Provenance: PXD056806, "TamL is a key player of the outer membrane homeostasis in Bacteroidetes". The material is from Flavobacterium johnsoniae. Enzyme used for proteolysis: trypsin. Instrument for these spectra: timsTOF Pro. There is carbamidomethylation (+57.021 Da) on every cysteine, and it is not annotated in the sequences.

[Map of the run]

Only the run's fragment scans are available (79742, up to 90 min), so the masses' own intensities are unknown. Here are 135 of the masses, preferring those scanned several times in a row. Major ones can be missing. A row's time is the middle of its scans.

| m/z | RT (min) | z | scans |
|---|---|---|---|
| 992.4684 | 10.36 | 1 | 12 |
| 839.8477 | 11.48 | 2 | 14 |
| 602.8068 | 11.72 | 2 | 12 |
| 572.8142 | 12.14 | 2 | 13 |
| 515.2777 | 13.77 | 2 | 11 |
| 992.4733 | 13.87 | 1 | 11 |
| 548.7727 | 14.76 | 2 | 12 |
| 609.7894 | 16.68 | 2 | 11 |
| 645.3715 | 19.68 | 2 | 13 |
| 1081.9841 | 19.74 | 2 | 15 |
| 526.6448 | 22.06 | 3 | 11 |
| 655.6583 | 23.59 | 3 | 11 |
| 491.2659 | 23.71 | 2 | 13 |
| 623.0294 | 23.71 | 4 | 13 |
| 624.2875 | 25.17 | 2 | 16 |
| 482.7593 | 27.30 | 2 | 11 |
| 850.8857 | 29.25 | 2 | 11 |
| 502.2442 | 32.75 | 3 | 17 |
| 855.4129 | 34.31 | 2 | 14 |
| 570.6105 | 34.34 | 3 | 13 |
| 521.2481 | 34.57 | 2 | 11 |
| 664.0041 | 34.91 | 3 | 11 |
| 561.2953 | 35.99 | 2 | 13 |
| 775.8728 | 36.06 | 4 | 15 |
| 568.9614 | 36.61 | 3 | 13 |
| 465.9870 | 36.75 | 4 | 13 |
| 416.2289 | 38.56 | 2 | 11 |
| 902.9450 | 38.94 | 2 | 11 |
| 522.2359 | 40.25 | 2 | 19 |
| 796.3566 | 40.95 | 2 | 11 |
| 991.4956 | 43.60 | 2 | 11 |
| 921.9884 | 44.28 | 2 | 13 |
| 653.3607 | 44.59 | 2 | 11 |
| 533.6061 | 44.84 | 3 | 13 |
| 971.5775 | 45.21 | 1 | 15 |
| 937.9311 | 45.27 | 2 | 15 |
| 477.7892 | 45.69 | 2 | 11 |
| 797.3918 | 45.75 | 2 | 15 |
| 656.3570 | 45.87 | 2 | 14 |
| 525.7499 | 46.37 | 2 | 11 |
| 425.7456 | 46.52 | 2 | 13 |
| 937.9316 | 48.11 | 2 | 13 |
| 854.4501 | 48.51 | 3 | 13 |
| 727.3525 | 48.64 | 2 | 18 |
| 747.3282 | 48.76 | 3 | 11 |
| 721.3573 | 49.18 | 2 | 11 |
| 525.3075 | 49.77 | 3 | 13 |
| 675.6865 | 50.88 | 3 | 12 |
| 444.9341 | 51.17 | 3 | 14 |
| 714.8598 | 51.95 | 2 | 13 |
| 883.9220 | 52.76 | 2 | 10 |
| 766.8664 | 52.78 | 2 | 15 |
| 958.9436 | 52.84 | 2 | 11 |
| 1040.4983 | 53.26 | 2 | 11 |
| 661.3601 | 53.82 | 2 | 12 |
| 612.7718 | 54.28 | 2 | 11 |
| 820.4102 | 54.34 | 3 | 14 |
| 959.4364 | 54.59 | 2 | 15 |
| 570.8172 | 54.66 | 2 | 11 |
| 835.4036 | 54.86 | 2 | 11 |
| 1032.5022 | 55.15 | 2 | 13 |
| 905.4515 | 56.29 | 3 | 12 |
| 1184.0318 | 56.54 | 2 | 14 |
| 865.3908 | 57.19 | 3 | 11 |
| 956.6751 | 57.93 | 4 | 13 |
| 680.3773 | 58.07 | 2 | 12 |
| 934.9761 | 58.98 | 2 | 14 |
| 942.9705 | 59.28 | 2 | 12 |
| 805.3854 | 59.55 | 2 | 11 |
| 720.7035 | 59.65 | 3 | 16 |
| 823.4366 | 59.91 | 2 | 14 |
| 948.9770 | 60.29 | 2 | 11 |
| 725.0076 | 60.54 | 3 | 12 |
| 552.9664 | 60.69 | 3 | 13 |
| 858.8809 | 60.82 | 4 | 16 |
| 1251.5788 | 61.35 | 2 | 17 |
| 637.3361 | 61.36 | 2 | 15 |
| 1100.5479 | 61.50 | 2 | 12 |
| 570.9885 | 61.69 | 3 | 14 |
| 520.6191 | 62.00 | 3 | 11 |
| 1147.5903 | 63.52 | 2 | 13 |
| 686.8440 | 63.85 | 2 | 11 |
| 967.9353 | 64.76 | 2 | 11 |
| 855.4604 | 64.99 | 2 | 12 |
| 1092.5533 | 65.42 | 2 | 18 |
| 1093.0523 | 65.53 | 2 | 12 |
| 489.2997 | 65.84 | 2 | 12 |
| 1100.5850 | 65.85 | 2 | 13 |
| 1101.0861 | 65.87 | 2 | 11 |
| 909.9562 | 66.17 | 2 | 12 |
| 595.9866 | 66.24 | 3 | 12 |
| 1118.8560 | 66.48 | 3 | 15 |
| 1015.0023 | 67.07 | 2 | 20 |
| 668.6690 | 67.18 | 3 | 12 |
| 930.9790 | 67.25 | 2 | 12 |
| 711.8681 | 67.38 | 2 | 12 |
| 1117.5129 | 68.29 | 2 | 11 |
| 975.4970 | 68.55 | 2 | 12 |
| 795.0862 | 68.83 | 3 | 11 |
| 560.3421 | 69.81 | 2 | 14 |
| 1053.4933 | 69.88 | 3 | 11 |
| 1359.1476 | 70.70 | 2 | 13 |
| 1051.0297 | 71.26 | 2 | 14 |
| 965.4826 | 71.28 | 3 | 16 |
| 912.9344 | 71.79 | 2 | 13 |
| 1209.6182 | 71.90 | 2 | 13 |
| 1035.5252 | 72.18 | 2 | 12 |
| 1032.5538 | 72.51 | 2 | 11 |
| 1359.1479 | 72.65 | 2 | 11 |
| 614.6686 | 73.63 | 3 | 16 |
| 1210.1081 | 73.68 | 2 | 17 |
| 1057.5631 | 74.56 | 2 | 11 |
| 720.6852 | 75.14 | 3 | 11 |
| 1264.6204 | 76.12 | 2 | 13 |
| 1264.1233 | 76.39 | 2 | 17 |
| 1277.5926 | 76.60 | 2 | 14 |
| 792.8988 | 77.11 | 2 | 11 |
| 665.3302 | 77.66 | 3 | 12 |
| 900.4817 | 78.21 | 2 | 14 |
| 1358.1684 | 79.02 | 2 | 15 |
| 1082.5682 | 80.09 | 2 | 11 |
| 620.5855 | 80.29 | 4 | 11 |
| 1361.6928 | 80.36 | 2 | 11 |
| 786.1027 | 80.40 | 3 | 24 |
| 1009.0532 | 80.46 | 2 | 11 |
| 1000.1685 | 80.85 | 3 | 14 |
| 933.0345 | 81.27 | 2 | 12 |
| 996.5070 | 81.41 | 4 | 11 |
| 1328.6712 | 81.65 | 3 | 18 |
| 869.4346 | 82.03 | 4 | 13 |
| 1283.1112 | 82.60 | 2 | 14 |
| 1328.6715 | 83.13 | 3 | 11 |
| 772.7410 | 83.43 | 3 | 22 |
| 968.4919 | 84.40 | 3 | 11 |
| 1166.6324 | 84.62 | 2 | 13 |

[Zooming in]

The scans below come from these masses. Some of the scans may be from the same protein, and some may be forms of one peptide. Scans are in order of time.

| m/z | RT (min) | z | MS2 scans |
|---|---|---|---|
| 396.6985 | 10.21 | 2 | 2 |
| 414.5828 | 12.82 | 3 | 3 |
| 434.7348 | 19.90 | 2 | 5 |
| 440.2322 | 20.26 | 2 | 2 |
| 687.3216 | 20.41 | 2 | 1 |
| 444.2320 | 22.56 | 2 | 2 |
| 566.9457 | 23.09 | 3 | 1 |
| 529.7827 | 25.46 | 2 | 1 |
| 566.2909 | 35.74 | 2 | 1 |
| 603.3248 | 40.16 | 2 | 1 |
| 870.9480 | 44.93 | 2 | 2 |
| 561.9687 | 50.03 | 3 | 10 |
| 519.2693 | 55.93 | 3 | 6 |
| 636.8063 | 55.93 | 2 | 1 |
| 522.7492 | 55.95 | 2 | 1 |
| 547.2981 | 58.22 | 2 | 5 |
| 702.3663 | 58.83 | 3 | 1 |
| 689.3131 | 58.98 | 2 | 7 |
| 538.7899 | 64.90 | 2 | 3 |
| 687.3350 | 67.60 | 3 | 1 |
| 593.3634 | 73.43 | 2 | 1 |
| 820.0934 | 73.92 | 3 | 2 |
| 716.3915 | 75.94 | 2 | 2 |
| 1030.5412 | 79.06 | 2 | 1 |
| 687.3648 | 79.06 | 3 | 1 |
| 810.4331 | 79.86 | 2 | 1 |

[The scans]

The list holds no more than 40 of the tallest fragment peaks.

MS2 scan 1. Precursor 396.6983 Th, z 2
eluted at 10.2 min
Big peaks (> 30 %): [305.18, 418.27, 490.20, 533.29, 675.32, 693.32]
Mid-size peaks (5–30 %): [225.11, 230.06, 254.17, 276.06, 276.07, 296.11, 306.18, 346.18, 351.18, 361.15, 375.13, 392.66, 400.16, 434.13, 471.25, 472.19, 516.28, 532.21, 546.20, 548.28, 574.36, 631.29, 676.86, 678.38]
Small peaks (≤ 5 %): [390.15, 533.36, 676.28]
Suggested sequence: VCDLTGK (99%)
Protein: Large ribosomal subunit protein bL28 (rpmB, A5F9Z1)
Identified fragments: [(305.18, "y3"), (418.27, "y4"), (533.29, "y5"), (693.32, "y6"), (375.13, "b3"), (675.32, "y6-H2O"), (276.07, "internal CD"), (490.20, "internal CDLT")]

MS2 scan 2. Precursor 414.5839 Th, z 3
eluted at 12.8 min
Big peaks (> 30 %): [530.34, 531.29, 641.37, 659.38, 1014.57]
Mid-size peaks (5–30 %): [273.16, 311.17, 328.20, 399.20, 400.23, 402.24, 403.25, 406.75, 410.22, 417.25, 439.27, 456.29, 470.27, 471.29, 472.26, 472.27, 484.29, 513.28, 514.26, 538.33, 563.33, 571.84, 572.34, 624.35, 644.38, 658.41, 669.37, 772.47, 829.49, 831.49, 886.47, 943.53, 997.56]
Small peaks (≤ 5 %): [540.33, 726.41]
Suggested sequence: VKANGIELNRK (99%)
Protein: Large ribosomal subunit protein bL20 (rplT, A5FP04)
Identified fragments: [(417.25, "y3"), (530.34, "y4"), (659.38, "y5"), (772.47, "y6"), (829.49, "y7"), (943.53, "y8"), (472.27, "y8²⁺"), (1014.57, "y9"), (571.84, "y10²⁺"), (470.27, "b5"), (400.23, "y3-NH3"), (641.37, "y5-H2O"), (997.56, "y9-NH3"), (563.33, "y10-NH3²⁺"), (513.28, "internal ELNR")]

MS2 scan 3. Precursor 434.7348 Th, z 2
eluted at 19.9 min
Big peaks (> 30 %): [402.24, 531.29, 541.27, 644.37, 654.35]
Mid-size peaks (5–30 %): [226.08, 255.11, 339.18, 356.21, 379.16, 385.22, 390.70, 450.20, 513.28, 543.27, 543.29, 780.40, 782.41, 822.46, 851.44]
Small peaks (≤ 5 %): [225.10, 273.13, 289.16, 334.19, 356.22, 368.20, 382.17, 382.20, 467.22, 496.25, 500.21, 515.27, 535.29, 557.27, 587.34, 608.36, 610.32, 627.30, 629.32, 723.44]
Suggested sequence: unknown

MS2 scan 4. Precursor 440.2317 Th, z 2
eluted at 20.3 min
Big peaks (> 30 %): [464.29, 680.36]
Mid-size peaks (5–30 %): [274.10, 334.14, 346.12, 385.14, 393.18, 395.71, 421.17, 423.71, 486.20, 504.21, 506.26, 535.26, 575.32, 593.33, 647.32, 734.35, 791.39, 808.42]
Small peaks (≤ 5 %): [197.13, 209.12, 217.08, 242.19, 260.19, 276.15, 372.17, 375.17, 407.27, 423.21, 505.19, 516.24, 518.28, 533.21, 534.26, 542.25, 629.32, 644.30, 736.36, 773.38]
Suggested sequence: AQSEGFIK (99%)
Protein: Large ribosomal subunit protein bL28 (rpmB, A5F9Z1)
Identified fragments: [(260.19, "y2"), (407.27, "y3"), (464.29, "y4"), (593.33, "y5"), (680.36, "y6"), (808.42, "y7"), (242.19, "y2-H2O"), (575.32, "y5-H2O"), (791.39, "y7-NH3"), (395.71, "y7-H2O²⁺"), (217.08, "internal SE"), (274.10, "internal SEG"), (334.14, "internal EGF"), (421.17, "internal SEGF")]

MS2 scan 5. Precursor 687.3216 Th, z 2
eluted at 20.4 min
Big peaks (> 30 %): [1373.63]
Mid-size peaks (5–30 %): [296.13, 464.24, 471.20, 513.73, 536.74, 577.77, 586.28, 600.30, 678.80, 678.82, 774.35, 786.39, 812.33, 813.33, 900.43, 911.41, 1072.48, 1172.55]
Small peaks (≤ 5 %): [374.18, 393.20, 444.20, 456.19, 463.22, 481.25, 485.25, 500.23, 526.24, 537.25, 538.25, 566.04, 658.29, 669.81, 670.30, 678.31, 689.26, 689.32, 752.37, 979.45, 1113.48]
Suggested sequence: AMVGN(+0.98)NVSHAMNK (90%) or AMVGNN(+0.98)VSHAMNK (5%)
The peaks do not settle the modification site.
Protein: Large ribosomal subunit protein bL28 (rpmB, A5F9Z1)
Identified fragments under the best match: [(463.22, "y4"), (600.30, "y5"), (786.39, "y7"), (900.43, "y8"), (1072.48, "y10"), (536.74, "y10²⁺"), (586.28, "y11²⁺"), (774.35, "b8"), (911.41, "b9"), (1113.48, "b11"), (374.18, "y3-H2O"), (577.77, "y11-NH3²⁺"), (456.19, "b5-H2O"), (670.30, "b7-NH3"), (678.31, "p-H2O²⁺"), (678.80, "p-NH3²⁺"), (1373.63, "p"), (296.13, "internal SHA")]

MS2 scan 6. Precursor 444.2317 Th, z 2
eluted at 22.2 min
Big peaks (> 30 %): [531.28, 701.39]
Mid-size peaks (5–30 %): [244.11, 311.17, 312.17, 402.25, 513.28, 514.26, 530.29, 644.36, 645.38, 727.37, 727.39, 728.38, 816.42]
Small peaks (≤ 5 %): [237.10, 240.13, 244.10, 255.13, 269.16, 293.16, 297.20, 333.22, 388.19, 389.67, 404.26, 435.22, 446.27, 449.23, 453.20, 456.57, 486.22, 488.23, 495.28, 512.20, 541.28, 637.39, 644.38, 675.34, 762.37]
Suggested sequence: AN(+0.98)GIELNR (99%)
Protein: Large ribosomal subunit protein bL20 (rplT, A5FP04)
Identified fragments: [(402.25, "y3"), (531.28, "y4"), (644.36, "y5"), (701.39, "y6"), (816.42, "y7"), (244.10, "b3"), (486.22, "b5"), (513.28, "y4-H2O"), (514.26, "y4-NH3"), (435.22, "p-H2O²⁺")]

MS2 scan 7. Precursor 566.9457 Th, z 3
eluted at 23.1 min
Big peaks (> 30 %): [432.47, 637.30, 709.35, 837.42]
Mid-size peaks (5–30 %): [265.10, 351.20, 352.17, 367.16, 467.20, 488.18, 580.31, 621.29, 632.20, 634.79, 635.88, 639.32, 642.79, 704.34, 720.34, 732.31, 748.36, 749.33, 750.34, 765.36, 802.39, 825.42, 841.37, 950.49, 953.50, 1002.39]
Suggested sequence: NHQSPGQLQENTAFK (90%)
Protein: DNA 3'-5' helicase (SAMN05444388_11650, A0A1M5V8W7)
Identified fragments: [(580.31, "y5"), (709.35, "y6"), (837.42, "y7"), (950.49, "y8"), (467.20, "b4"), (749.33, "b7"), (732.31, "b7-NH3")]

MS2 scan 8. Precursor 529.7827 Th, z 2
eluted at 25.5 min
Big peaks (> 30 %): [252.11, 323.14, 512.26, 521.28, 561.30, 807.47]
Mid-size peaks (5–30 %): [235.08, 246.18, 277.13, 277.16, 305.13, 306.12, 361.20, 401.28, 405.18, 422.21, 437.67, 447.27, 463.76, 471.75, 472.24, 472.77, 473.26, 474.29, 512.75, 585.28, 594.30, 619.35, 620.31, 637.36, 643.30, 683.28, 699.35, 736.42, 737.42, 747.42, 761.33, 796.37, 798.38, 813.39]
Suggested sequence: NHAVYLDVK (99%)
Protein: Large ribosomal subunit protein uL4 (rplD, A5FMY0)
Identified fragments: [(361.20, "y3"), (474.29, "y4"), (637.36, "y5"), (736.42, "y6"), (807.47, "y7"), (472.77, "y8²⁺"), (252.11, "b2"), (323.14, "b3"), (422.21, "b4"), (585.28, "b5"), (813.39, "b7"), (619.35, "y5-H2O"), (463.76, "y8-H2O²⁺"), (235.08, "b2-NH3"), (305.13, "b3-H2O"), (306.12, "b3-NH3"), (405.18, "b4-NH3"), (796.37, "b7-NH3"), (521.28, "p-NH3²⁺"), (277.16, "internal YL")]

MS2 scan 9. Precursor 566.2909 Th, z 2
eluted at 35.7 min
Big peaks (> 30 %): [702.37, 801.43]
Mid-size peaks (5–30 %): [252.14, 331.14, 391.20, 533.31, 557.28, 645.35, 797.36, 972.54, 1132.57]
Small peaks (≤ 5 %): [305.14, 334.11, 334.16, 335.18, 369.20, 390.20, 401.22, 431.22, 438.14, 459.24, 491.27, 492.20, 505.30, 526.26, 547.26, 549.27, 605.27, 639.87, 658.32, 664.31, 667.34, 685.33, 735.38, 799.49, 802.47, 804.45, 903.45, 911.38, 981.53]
Suggested sequence: CGIVGYIGHR (90%)
Protein: Glutamine--fructose-6-phosphate aminotransferase [isomerizing] (glmS, A0A1M5R4V5)
Identified fragments: [(369.20, "y3"), (645.35, "y5"), (702.37, "y6"), (801.43, "y7"), (401.22, "y7²⁺"), (331.14, "b3"), (685.33, "y6-NH3"), (557.28, "p-H2O²⁺"), (391.20, "internal GYIG")]

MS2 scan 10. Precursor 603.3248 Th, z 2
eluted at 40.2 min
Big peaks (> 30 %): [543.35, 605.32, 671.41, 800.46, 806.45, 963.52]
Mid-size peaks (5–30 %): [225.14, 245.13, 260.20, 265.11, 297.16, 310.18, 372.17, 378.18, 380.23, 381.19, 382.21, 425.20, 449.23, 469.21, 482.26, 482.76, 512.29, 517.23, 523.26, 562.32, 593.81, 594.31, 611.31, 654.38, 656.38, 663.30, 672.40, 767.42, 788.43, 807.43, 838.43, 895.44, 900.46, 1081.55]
Suggested sequence: EIYEQPSVIK (99%)
Protein: Glutamine--fructose-6-phosphate aminotransferase [isomerizing] (glmS, A0A1M5R4V5)
Identified fragments: [(260.20, "y2"), (543.35, "y5"), (671.41, "y6"), (800.46, "y7"), (963.52, "y8"), (482.26, "y8²⁺"), (663.30, "b5"), (654.38, "y6-NH3"), (517.23, "b4-H2O"), (594.31, "p-H2O²⁺")]

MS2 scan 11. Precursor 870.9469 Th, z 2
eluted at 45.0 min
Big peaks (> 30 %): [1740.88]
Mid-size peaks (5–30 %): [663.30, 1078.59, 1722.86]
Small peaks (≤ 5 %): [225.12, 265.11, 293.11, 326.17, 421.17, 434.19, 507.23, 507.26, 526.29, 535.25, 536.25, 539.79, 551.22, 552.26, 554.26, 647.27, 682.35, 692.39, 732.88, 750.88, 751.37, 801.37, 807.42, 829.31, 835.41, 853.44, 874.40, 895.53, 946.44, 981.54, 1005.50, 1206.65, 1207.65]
Against scan 10, the neutral mass is about 535.24 Da heavier. The peaks in common include scan 10's b5. Shifted by that mass: that scan's y5 to 1078.59 (y9 here), y6 to 1206.65 (y10 here).
Suggested sequence: EIYEQPSVIKDTYR (90%)
Protein: Glutamine--fructose-6-phosphate aminotransferase [isomerizing] (glmS, A0A1M5R4V5)
Identified fragments: [(554.26, "y4"), (682.35, "y5"), (981.54, "y8"), (1078.59, "y9"), (539.79, "y9²⁺"), (1206.65, "y10"), (535.25, "b4"), (663.30, "b5"), (946.44, "b8"), (536.25, "y4-H2O"), (225.12, "b2-H2O"), (1740.88, "p")]

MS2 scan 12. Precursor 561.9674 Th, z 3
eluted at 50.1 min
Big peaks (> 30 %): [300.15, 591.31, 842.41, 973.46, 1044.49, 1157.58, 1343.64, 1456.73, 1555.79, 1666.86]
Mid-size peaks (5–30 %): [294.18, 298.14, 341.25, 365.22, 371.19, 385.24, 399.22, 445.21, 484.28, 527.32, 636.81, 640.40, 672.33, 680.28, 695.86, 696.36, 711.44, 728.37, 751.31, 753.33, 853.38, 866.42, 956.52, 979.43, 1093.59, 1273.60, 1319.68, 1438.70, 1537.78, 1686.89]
Suggested sequence: KVLADLAMNHPEAFK (99%)
Protein: Large ribosomal subunit protein bL20 (rplT, A5FP04)
Identified fragments: [(294.18, "y2"), (365.22, "y3"), (591.31, "y5"), (728.37, "y6"), (842.41, "y7"), (973.46, "y8"), (1044.49, "y9"), (1157.58, "y10"), (636.81, "y11²⁺"), (1343.64, "y12"), (672.33, "y12²⁺"), (1456.73, "y13"), (1555.79, "y14"), (341.25, "b3"), (527.32, "b5"), (640.40, "b6"), (711.44, "b7"), (956.52, "b9"), (1093.59, "b10"), (1319.68, "b12"), (695.86, "b13²⁺"), (1537.78, "b14"), (1438.70, "y13-H2O"), (298.14, "internal PEA"), (300.15, "internal LAD"), (371.19, "internal ADLA"), (399.22, "internal VLAD"), (445.21, "internal PEAF"), (696.36, "b13²⁺ isotope")]

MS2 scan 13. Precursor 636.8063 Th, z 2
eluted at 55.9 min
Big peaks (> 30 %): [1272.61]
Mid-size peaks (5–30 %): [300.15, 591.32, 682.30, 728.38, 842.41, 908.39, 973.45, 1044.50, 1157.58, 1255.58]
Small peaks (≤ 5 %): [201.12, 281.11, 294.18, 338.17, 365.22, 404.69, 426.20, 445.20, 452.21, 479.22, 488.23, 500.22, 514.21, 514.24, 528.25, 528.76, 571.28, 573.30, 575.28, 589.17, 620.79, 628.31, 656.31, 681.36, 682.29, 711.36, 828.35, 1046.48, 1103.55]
Relative to scan 12, this peptide measures about 411.28 Da lighter. The peaks in common include that scan's y2, y3, y5, y6, y7, y8, y9 and y10. Moved by the same mass: that scan's b7 to 300.15 (b3 here), b10 to 682.30 (b6 here), b12 to 908.39 (b8 here).
Suggested sequence: DLAMNHPEAFK (99%)
Protein: Large ribosomal subunit protein bL20 (rplT, A5FP04)
Identified fragments: [(294.18, "y2"), (365.22, "y3"), (591.32, "y5"), (728.38, "y6"), (842.41, "y7"), (973.45, "y8"), (1044.50, "y9"), (1157.58, "y10"), (300.15, "b3"), (682.30, "b6"), (908.39, "b8"), (573.30, "y5-H2O"), (514.24, "y9-NH3²⁺"), (201.12, "a2"), (1272.61, "p")]

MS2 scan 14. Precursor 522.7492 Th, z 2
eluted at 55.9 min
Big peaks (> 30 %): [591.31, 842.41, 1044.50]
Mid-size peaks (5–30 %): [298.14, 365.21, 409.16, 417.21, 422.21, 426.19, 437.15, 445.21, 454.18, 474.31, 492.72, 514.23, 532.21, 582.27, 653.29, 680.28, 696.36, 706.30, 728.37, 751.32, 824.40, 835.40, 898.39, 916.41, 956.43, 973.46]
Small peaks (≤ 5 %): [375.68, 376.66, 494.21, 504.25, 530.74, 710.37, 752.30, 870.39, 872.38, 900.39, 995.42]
Against scan 13, the neutral mass is about 228.11 Da lighter. The peaks in common include that scan's y3, y5, y6, y7 and y8. Moved by the same mass: that scan's b6 to 454.18 (b4 here), b8 to 680.28 (b6 here).
Suggested sequence: AMNHPEAFK (99%)
Protein: Large ribosomal subunit protein bL20 (rplT, A5FP04)
Identified fragments: [(365.21, "y3"), (591.31, "y5"), (728.37, "y6"), (842.41, "y7"), (973.46, "y8"), (454.18, "b4"), (680.28, "b6"), (751.32, "b7"), (898.39, "b8"), (710.37, "y6-H2O"), (824.40, "y7-H2O"), (956.43, "y8-NH3"), (437.15, "b4-NH3"), (426.19, "a4"), (870.39, "a8"), (514.23, "p-NH3²⁺"), (1044.50, "p"), (298.14, "internal PEA"), (445.21, "internal PEAF")]

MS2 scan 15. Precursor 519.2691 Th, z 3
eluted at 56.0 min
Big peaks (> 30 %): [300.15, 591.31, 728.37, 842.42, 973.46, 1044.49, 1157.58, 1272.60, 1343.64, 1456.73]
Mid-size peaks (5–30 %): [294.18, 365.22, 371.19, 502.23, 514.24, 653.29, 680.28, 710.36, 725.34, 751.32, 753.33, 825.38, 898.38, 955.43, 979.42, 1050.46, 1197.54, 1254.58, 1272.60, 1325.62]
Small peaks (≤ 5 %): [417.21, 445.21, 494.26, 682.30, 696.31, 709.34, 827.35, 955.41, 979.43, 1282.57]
Compared with scan 12, this peptide measures about 128.09 Da lighter. The peaks in common include scan 12's y5, y6, y7, y8, y9, y10, y12 and y13.
Suggested sequence: VLADLAMNHPEAFK (99%)
Protein: Large ribosomal subunit protein bL20 (rplT, A5FP04)
Identified fragments: [(294.18, "y2"), (365.22, "y3"), (494.26, "y4"), (591.31, "y5"), (728.37, "y6"), (842.42, "y7"), (973.46, "y8"), (1044.49, "y9"), (1157.58, "y10"), (1272.60, "y11"), (1343.64, "y12"), (1456.73, "y13"), (710.36, "y6-H2O"), (825.38, "y7-NH3"), (514.24, "y9-NH3²⁺"), (1325.62, "y12-H2O"), (300.15, "internal LAD"), (371.19, "internal ADLA"), (445.21, "internal PEAF")]

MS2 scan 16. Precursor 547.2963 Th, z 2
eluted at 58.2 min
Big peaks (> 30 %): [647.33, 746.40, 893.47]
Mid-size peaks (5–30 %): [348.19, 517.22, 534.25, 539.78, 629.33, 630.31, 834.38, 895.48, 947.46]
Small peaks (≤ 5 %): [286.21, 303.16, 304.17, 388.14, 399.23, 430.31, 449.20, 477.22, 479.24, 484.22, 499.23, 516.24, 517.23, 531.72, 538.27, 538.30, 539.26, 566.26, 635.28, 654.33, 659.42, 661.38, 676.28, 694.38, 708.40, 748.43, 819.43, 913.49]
Suggested sequence: SLFVLGESNK (99%)
Protein: Large ribosomal subunit protein uL4 (rplD, A5FMY0)
Identified fragments: [(477.22, "y4"), (534.25, "y5"), (647.33, "y6"), (893.47, "y8"), (348.19, "b3"), (746.40, "b7"), (516.24, "y5-H2O"), (517.23, "y5-NH3"), (629.33, "y6-H2O"), (630.31, "y6-NH3"), (538.30, "p-H2O²⁺")]

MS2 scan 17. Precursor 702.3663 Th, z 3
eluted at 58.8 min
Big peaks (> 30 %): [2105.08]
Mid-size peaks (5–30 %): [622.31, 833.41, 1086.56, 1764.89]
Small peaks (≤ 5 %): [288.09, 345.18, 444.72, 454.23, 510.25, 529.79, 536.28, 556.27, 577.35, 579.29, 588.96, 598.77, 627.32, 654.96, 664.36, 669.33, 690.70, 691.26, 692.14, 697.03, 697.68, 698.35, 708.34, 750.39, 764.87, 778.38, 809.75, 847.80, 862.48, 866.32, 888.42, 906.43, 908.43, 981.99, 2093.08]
Suggested sequence: INIVHIGDSHIQGDLMTNK (99%)
Protein: Peptidoglycan-binding LysM (Fjoh_0246, A5FND2)
Identified fragments: [(778.38, "y7"), (906.43, "y8"), (622.31, "y11²⁺"), (708.34, "y13²⁺"), (764.87, "y14²⁺"), (833.41, "y15²⁺"), (1764.89, "y16"), (588.96, "y16³⁺"), (577.35, "b5"), (862.48, "b8"), (1086.56, "b10"), (664.36, "b12²⁺"), (750.39, "b14²⁺"), (345.18, "y3-NH3"), (888.42, "y8-H2O"), (444.72, "y8-H2O²⁺"), (2105.08, "p")]

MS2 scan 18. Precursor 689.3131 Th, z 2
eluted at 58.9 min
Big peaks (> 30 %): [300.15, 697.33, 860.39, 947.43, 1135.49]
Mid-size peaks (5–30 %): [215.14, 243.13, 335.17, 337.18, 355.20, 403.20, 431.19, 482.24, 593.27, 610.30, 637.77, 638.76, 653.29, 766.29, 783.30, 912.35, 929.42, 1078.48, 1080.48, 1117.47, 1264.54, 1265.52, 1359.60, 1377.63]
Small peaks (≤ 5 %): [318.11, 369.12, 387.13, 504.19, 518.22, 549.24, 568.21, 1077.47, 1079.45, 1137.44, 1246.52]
Suggested sequence: LEGMSYSQFMGK (99%)
Protein: Large ribosomal subunit protein bL20 (rplT, A5FP04)
Identified fragments: [(335.17, "y3"), (482.24, "y4"), (610.30, "y5"), (697.33, "y6"), (860.39, "y7"), (947.43, "y8"), (1078.48, "y9"), (1135.49, "y10"), (1264.54, "y11"), (243.13, "b2"), (300.15, "b3"), (431.19, "b4"), (518.22, "b5"), (593.27, "y5-NH3"), (929.42, "y8-H2O"), (1117.47, "y10-H2O"), (1246.52, "y11-H2O"), (215.14, "a2"), (403.20, "a4"), (318.11, "internal EGM")]

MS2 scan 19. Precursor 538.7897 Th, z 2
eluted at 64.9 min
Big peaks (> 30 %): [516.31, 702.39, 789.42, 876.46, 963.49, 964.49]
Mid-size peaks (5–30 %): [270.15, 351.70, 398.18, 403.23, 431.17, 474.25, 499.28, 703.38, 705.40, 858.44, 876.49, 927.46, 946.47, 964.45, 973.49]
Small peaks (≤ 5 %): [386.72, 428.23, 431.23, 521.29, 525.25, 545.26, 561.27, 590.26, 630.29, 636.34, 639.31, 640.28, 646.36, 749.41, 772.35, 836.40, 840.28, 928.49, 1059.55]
Suggested sequence: TVSGFLPAER (90%)
Protein: a variant or close relative of Exodeoxyribonuclease III Xth (Fjoh_0832, A5FLQ0)
Identified fragments: [(789.42, "y7"), (876.46, "y8"), (702.39, "b7"), (858.44, "y8-H2O"), (270.15, "b3-H2O")]

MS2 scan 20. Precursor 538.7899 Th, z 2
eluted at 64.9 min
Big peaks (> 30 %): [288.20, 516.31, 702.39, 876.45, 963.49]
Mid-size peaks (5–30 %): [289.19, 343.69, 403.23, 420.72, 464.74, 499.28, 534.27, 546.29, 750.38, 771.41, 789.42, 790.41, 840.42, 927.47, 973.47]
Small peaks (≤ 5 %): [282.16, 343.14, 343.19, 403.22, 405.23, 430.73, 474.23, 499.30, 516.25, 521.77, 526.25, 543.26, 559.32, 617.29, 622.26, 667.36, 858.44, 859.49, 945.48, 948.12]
The same precursor as scan 19 and at about the same time. Recurring here: scan 19's b7, y7 and y8.
Suggested sequence: TVSGFLPAER (90%)
Protein: a variant or close relative of Exodeoxyribonuclease III Xth (Fjoh_0832, A5FLQ0)
Identified fragments: [(789.42, "y7"), (876.45, "y8"), (702.39, "b7"), (771.41, "y7-H2O"), (858.44, "y8-H2O"), (474.23, "b5-H2O")]

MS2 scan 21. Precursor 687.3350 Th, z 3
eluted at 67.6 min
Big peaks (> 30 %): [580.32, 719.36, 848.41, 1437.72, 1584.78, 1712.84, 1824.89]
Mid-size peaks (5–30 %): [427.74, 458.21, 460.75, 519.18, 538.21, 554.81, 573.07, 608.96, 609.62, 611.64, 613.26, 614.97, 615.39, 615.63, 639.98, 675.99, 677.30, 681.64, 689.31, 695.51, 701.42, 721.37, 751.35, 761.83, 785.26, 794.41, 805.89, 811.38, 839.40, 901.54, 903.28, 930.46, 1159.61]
Suggested sequence: EAFQFYDEESLSPLKEK (90%)
Protein: AAA ATPase (Fjoh_0999, A5FL82)
Identified fragments: [(701.42, "y6"), (901.54, "y8"), (1159.61, "y10"), (580.32, "y10²⁺"), (1437.72, "y12"), (719.36, "y12²⁺"), (1584.78, "y13"), (1712.84, "y14"), (930.46, "y15²⁺"), (848.41, "y14-NH3²⁺"), (458.21, "b4-H2O")]

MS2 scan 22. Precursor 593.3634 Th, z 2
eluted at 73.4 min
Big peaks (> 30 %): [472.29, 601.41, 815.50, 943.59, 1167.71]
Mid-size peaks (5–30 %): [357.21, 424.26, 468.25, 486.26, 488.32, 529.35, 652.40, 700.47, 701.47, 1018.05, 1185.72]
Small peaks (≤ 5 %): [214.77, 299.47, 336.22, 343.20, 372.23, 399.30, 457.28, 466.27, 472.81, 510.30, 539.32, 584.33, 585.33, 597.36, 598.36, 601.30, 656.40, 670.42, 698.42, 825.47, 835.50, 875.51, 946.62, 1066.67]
Suggested sequence: EIKDVLSLLR (99%)
Protein: DNA 3'-5' helicase (SAMN05444388_11650, A0A1M5V8W7)
Identified fragments: [(488.32, "y4"), (601.41, "y5"), (700.47, "y6"), (815.50, "y7"), (943.59, "y8"), (472.29, "y8²⁺"), (486.26, "b4"), (585.33, "b5"), (698.42, "b6"), (468.25, "b4-H2O"), (1185.72, "p"), (343.20, "internal KDV")]

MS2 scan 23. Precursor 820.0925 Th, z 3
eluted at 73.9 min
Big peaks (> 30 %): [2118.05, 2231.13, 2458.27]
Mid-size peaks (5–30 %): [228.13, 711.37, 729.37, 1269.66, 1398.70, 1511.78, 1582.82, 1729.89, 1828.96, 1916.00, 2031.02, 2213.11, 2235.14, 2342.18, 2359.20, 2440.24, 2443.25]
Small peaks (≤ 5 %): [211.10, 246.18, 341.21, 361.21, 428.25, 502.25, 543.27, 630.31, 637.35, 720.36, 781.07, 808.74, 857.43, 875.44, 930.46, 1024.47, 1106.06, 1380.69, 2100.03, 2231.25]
Compared with scan 8, the neutral mass is about 1399.70 Da heavier. Shared peaks include scan 8's y3 and y5. Moved by the same mass: scan 8's b7 to 2213.11 (b20 here).
Suggested sequence: VQLSDSVFAIEPNNHAVYLDVK (99%)
Protein: Large ribosomal subunit protein uL4 (rplD, A5FMY0)
Identified fragments: [(246.18, "y2"), (361.21, "y3"), (637.35, "y5"), (1269.66, "y11"), (1398.70, "y12"), (1511.78, "y13"), (1582.82, "y14"), (1729.89, "y15"), (1828.96, "y16"), (1916.00, "y17"), (2031.02, "y18"), (2118.05, "y19"), (2231.13, "y20"), (2359.20, "y21"), (228.13, "b2"), (341.21, "b3"), (428.25, "b4"), (543.27, "b5"), (630.31, "b6"), (729.37, "b7"), (2213.11, "b20"), (1380.69, "y12-H2O"), (2100.03, "y19-H2O"), (2342.18, "y21-NH3"), (211.10, "b2-NH3"), (711.37, "b7-H2O"), (930.46, "b9-NH3"), (2458.27, "p")]

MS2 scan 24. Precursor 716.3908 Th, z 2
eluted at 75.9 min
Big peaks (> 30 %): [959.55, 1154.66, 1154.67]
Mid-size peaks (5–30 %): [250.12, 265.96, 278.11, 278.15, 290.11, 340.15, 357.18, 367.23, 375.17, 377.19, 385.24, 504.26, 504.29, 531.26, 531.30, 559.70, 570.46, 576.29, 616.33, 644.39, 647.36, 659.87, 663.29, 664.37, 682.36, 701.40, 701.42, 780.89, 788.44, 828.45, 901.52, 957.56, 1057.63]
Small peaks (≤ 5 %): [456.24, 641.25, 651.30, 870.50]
Suggested sequence: NYPVGLSGIGLWR (99%)
Protein: Peptidoglycan-binding LysM (Fjoh_0246, A5FND2)
Identified fragments: [(531.30, "y4"), (644.39, "y5"), (701.42, "y6"), (788.44, "y7"), (901.52, "y8"), (1057.63, "y10"), (1154.67, "y11"), (278.11, "b2"), (375.17, "b3"), (531.26, "b5"), (250.12, "a2")]

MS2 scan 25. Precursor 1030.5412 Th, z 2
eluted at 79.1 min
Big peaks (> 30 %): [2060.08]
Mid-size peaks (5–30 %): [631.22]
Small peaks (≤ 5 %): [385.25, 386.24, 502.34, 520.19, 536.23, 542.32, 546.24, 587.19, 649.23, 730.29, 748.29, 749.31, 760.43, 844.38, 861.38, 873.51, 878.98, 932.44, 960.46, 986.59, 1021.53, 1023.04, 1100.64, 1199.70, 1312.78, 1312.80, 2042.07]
Suggested sequence: SDTDTEVLVNLIEEVQKK (99%)
Protein: Glutamine--fructose-6-phosphate aminotransferase [isomerizing] (glmS, A0A1M5R4V5)
Identified fragments: [(502.34, "y4"), (760.43, "y6"), (873.51, "y7"), (986.59, "y8"), (1100.64, "y9"), (1199.70, "y10"), (1312.78, "y11"), (878.98, "y15²⁺"), (520.19, "b5"), (649.23, "b6"), (748.29, "b7"), (861.38, "b8"), (960.46, "b9"), (385.25, "y3-H2O"), (386.24, "y3-NH3"), (631.22, "b6-H2O"), (730.29, "b7-H2O"), (1021.53, "p-H2O²⁺"), (2060.08, "p")]

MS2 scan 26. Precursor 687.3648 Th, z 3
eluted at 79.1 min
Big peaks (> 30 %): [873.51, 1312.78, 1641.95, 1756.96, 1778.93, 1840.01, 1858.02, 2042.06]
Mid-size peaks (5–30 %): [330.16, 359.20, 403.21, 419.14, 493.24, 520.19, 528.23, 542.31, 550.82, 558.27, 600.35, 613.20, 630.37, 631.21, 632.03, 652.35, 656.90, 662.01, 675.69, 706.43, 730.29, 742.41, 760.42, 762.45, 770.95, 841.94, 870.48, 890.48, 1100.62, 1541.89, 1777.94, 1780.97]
The same neutral mass as scan 25, in a different charge state and at about the same time. Shared peaks include that scan's b5, y6, y7, y9 and y11.
Suggested sequence: SDTDTEVLVNLIEEVQKK (99%)
Protein: Glutamine--fructose-6-phosphate aminotransferase [isomerizing] (glmS, A0A1M5R4V5)
Identified fragments: [(760.42, "y6"), (873.51, "y7"), (1100.62, "y9"), (550.82, "y9²⁺"), (600.35, "y10²⁺"), (1312.78, "y11"), (656.90, "y11²⁺"), (706.43, "y12²⁺"), (770.95, "y13²⁺"), (1641.95, "y14"), (1756.96, "y15"), (1858.02, "y16"), (419.14, "b4"), (520.19, "b5"), (742.41, "y6-H2O"), (870.48, "y15-NH3²⁺"), (1840.01, "y16-H2O"), (730.29, "b7-H2O")]

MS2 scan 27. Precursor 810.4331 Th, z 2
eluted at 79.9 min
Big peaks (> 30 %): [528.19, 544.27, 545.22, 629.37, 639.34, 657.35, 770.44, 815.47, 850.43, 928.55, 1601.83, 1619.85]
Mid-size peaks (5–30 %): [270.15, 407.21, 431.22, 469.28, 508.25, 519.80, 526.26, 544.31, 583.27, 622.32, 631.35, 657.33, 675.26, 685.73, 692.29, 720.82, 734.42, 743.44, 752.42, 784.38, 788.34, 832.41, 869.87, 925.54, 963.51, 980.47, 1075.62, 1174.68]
Suggested sequence: QSDDVFISVLNNLR (90%)
Protein: AAA ATPase (Fjoh_0999, A5FL82)
Identified fragments: [(629.37, "y5"), (815.47, "y7"), (928.55, "y8"), (1075.62, "y9"), (1174.68, "y10"), (545.22, "b5"), (692.29, "b6"), (528.19, "b5-NH3"), (675.26, "b6-NH3"), (788.34, "b7-NH3"), (1619.85, "p")]

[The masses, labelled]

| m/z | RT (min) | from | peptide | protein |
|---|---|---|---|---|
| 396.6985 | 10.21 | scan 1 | VCDLTGK | rpmB |
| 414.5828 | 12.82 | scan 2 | VKANGIELNRK | rplT |
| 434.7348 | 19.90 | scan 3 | unassigned | - |
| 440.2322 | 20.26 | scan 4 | AQSEGFIK | rpmB |
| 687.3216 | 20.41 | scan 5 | AMVGN(+0.98)NVSHAMNK (site uncertain) | rpmB |
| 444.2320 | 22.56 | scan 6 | AN(+0.98)GIELNR | rplT |
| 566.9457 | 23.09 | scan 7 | NHQSPGQLQENTAFK | DNA 3'-5' helicase (A0A1M5V8W7) |
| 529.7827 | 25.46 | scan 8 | NHAVYLDVK | rplD |
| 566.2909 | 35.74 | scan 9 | CGIVGYIGHR | glmS |
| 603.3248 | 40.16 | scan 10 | EIYEQPSVIK | glmS |
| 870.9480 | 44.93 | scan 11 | EIYEQPSVIKDTYR | glmS |
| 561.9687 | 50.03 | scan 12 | KVLADLAMNHPEAFK | rplT |
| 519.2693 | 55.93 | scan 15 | VLADLAMNHPEAFK | rplT |
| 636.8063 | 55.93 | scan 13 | DLAMNHPEAFK | rplT |
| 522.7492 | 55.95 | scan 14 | AMNHPEAFK | rplT |
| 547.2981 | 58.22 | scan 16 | SLFVLGESNK | rplD |
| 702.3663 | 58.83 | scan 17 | INIVHIGDSHIQGDLMTNK | Peptidoglycan-binding LysM (A5FND2) |
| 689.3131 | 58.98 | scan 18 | LEGMSYSQFMGK | rplT |
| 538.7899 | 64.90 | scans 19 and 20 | TVSGFLPAER | a variant or close relative of Exodeoxyribonuclease III Xth (A5FLQ0) |
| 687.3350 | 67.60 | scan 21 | EAFQFYDEESLSPLKEK | AAA ATPase (A5FL82) |
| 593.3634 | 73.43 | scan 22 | EIKDVLSLLR | DNA 3'-5' helicase (A0A1M5V8W7) |
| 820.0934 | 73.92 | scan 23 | VQLSDSVFAIEPNNHAVYLDVK | rplD |
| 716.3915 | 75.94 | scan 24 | NYPVGLSGIGLWR | Peptidoglycan-binding LysM (A5FND2) |
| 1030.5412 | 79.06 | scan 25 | SDTDTEVLVNLIEEVQKK | glmS |
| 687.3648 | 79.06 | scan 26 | SDTDTEVLVNLIEEVQKK | glmS |
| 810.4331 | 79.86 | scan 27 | QSDDVFISVLNNLR | AAA ATPase (A5FL82) |

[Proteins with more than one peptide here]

- Scans 1, 4 and 5: 3 peptides of Large ribosomal subunit protein bL28 (rpmB, A5F9Z1). These scans cover residues 4-10, 12-24 and 71-78 of its 78 residues.
- Scans 2, 6, 12, 13, 14, 15 and 18: 7 peptides of Large ribosomal subunit protein bL20 (rplT, A5FP04). These scans cover residues 71-107 of its 114 residues.
- Scans 7 and 22: 2 peptides of DNA 3'-5' helicase (SAMN05444388_11650, A0A1M5V8W7). These scans cover residues 391-400 and 653-667 of its 787 residues.
- Scans 8, 16 and 23: 3 peptides of Large ribosomal subunit protein uL4 (rplD, A5FMY0). These scans cover residues 17-38 and 153-162 of its 209 residues.
- Scans 9, 10, 11, 25 and 26: 4 peptides of Glutamine--fructose-6-phosphate aminotransferase [isomerizing] (glmS, A0A1M5R4V5). These scans cover residues 2-11, 124-141 and 262-275 of its 616 residues.
- Scans 17 and 24: 2 peptides of Peptidoglycan-binding LysM (Fjoh_0246, A5FND2). These scans cover residues 72-90 and 140-152 of its 473 residues.
- Scans 21 and 27: 2 peptides of AAA ATPase (Fjoh_0999, A5FL82). These scans cover residues 205-218 and 725-741 of its 759 residues.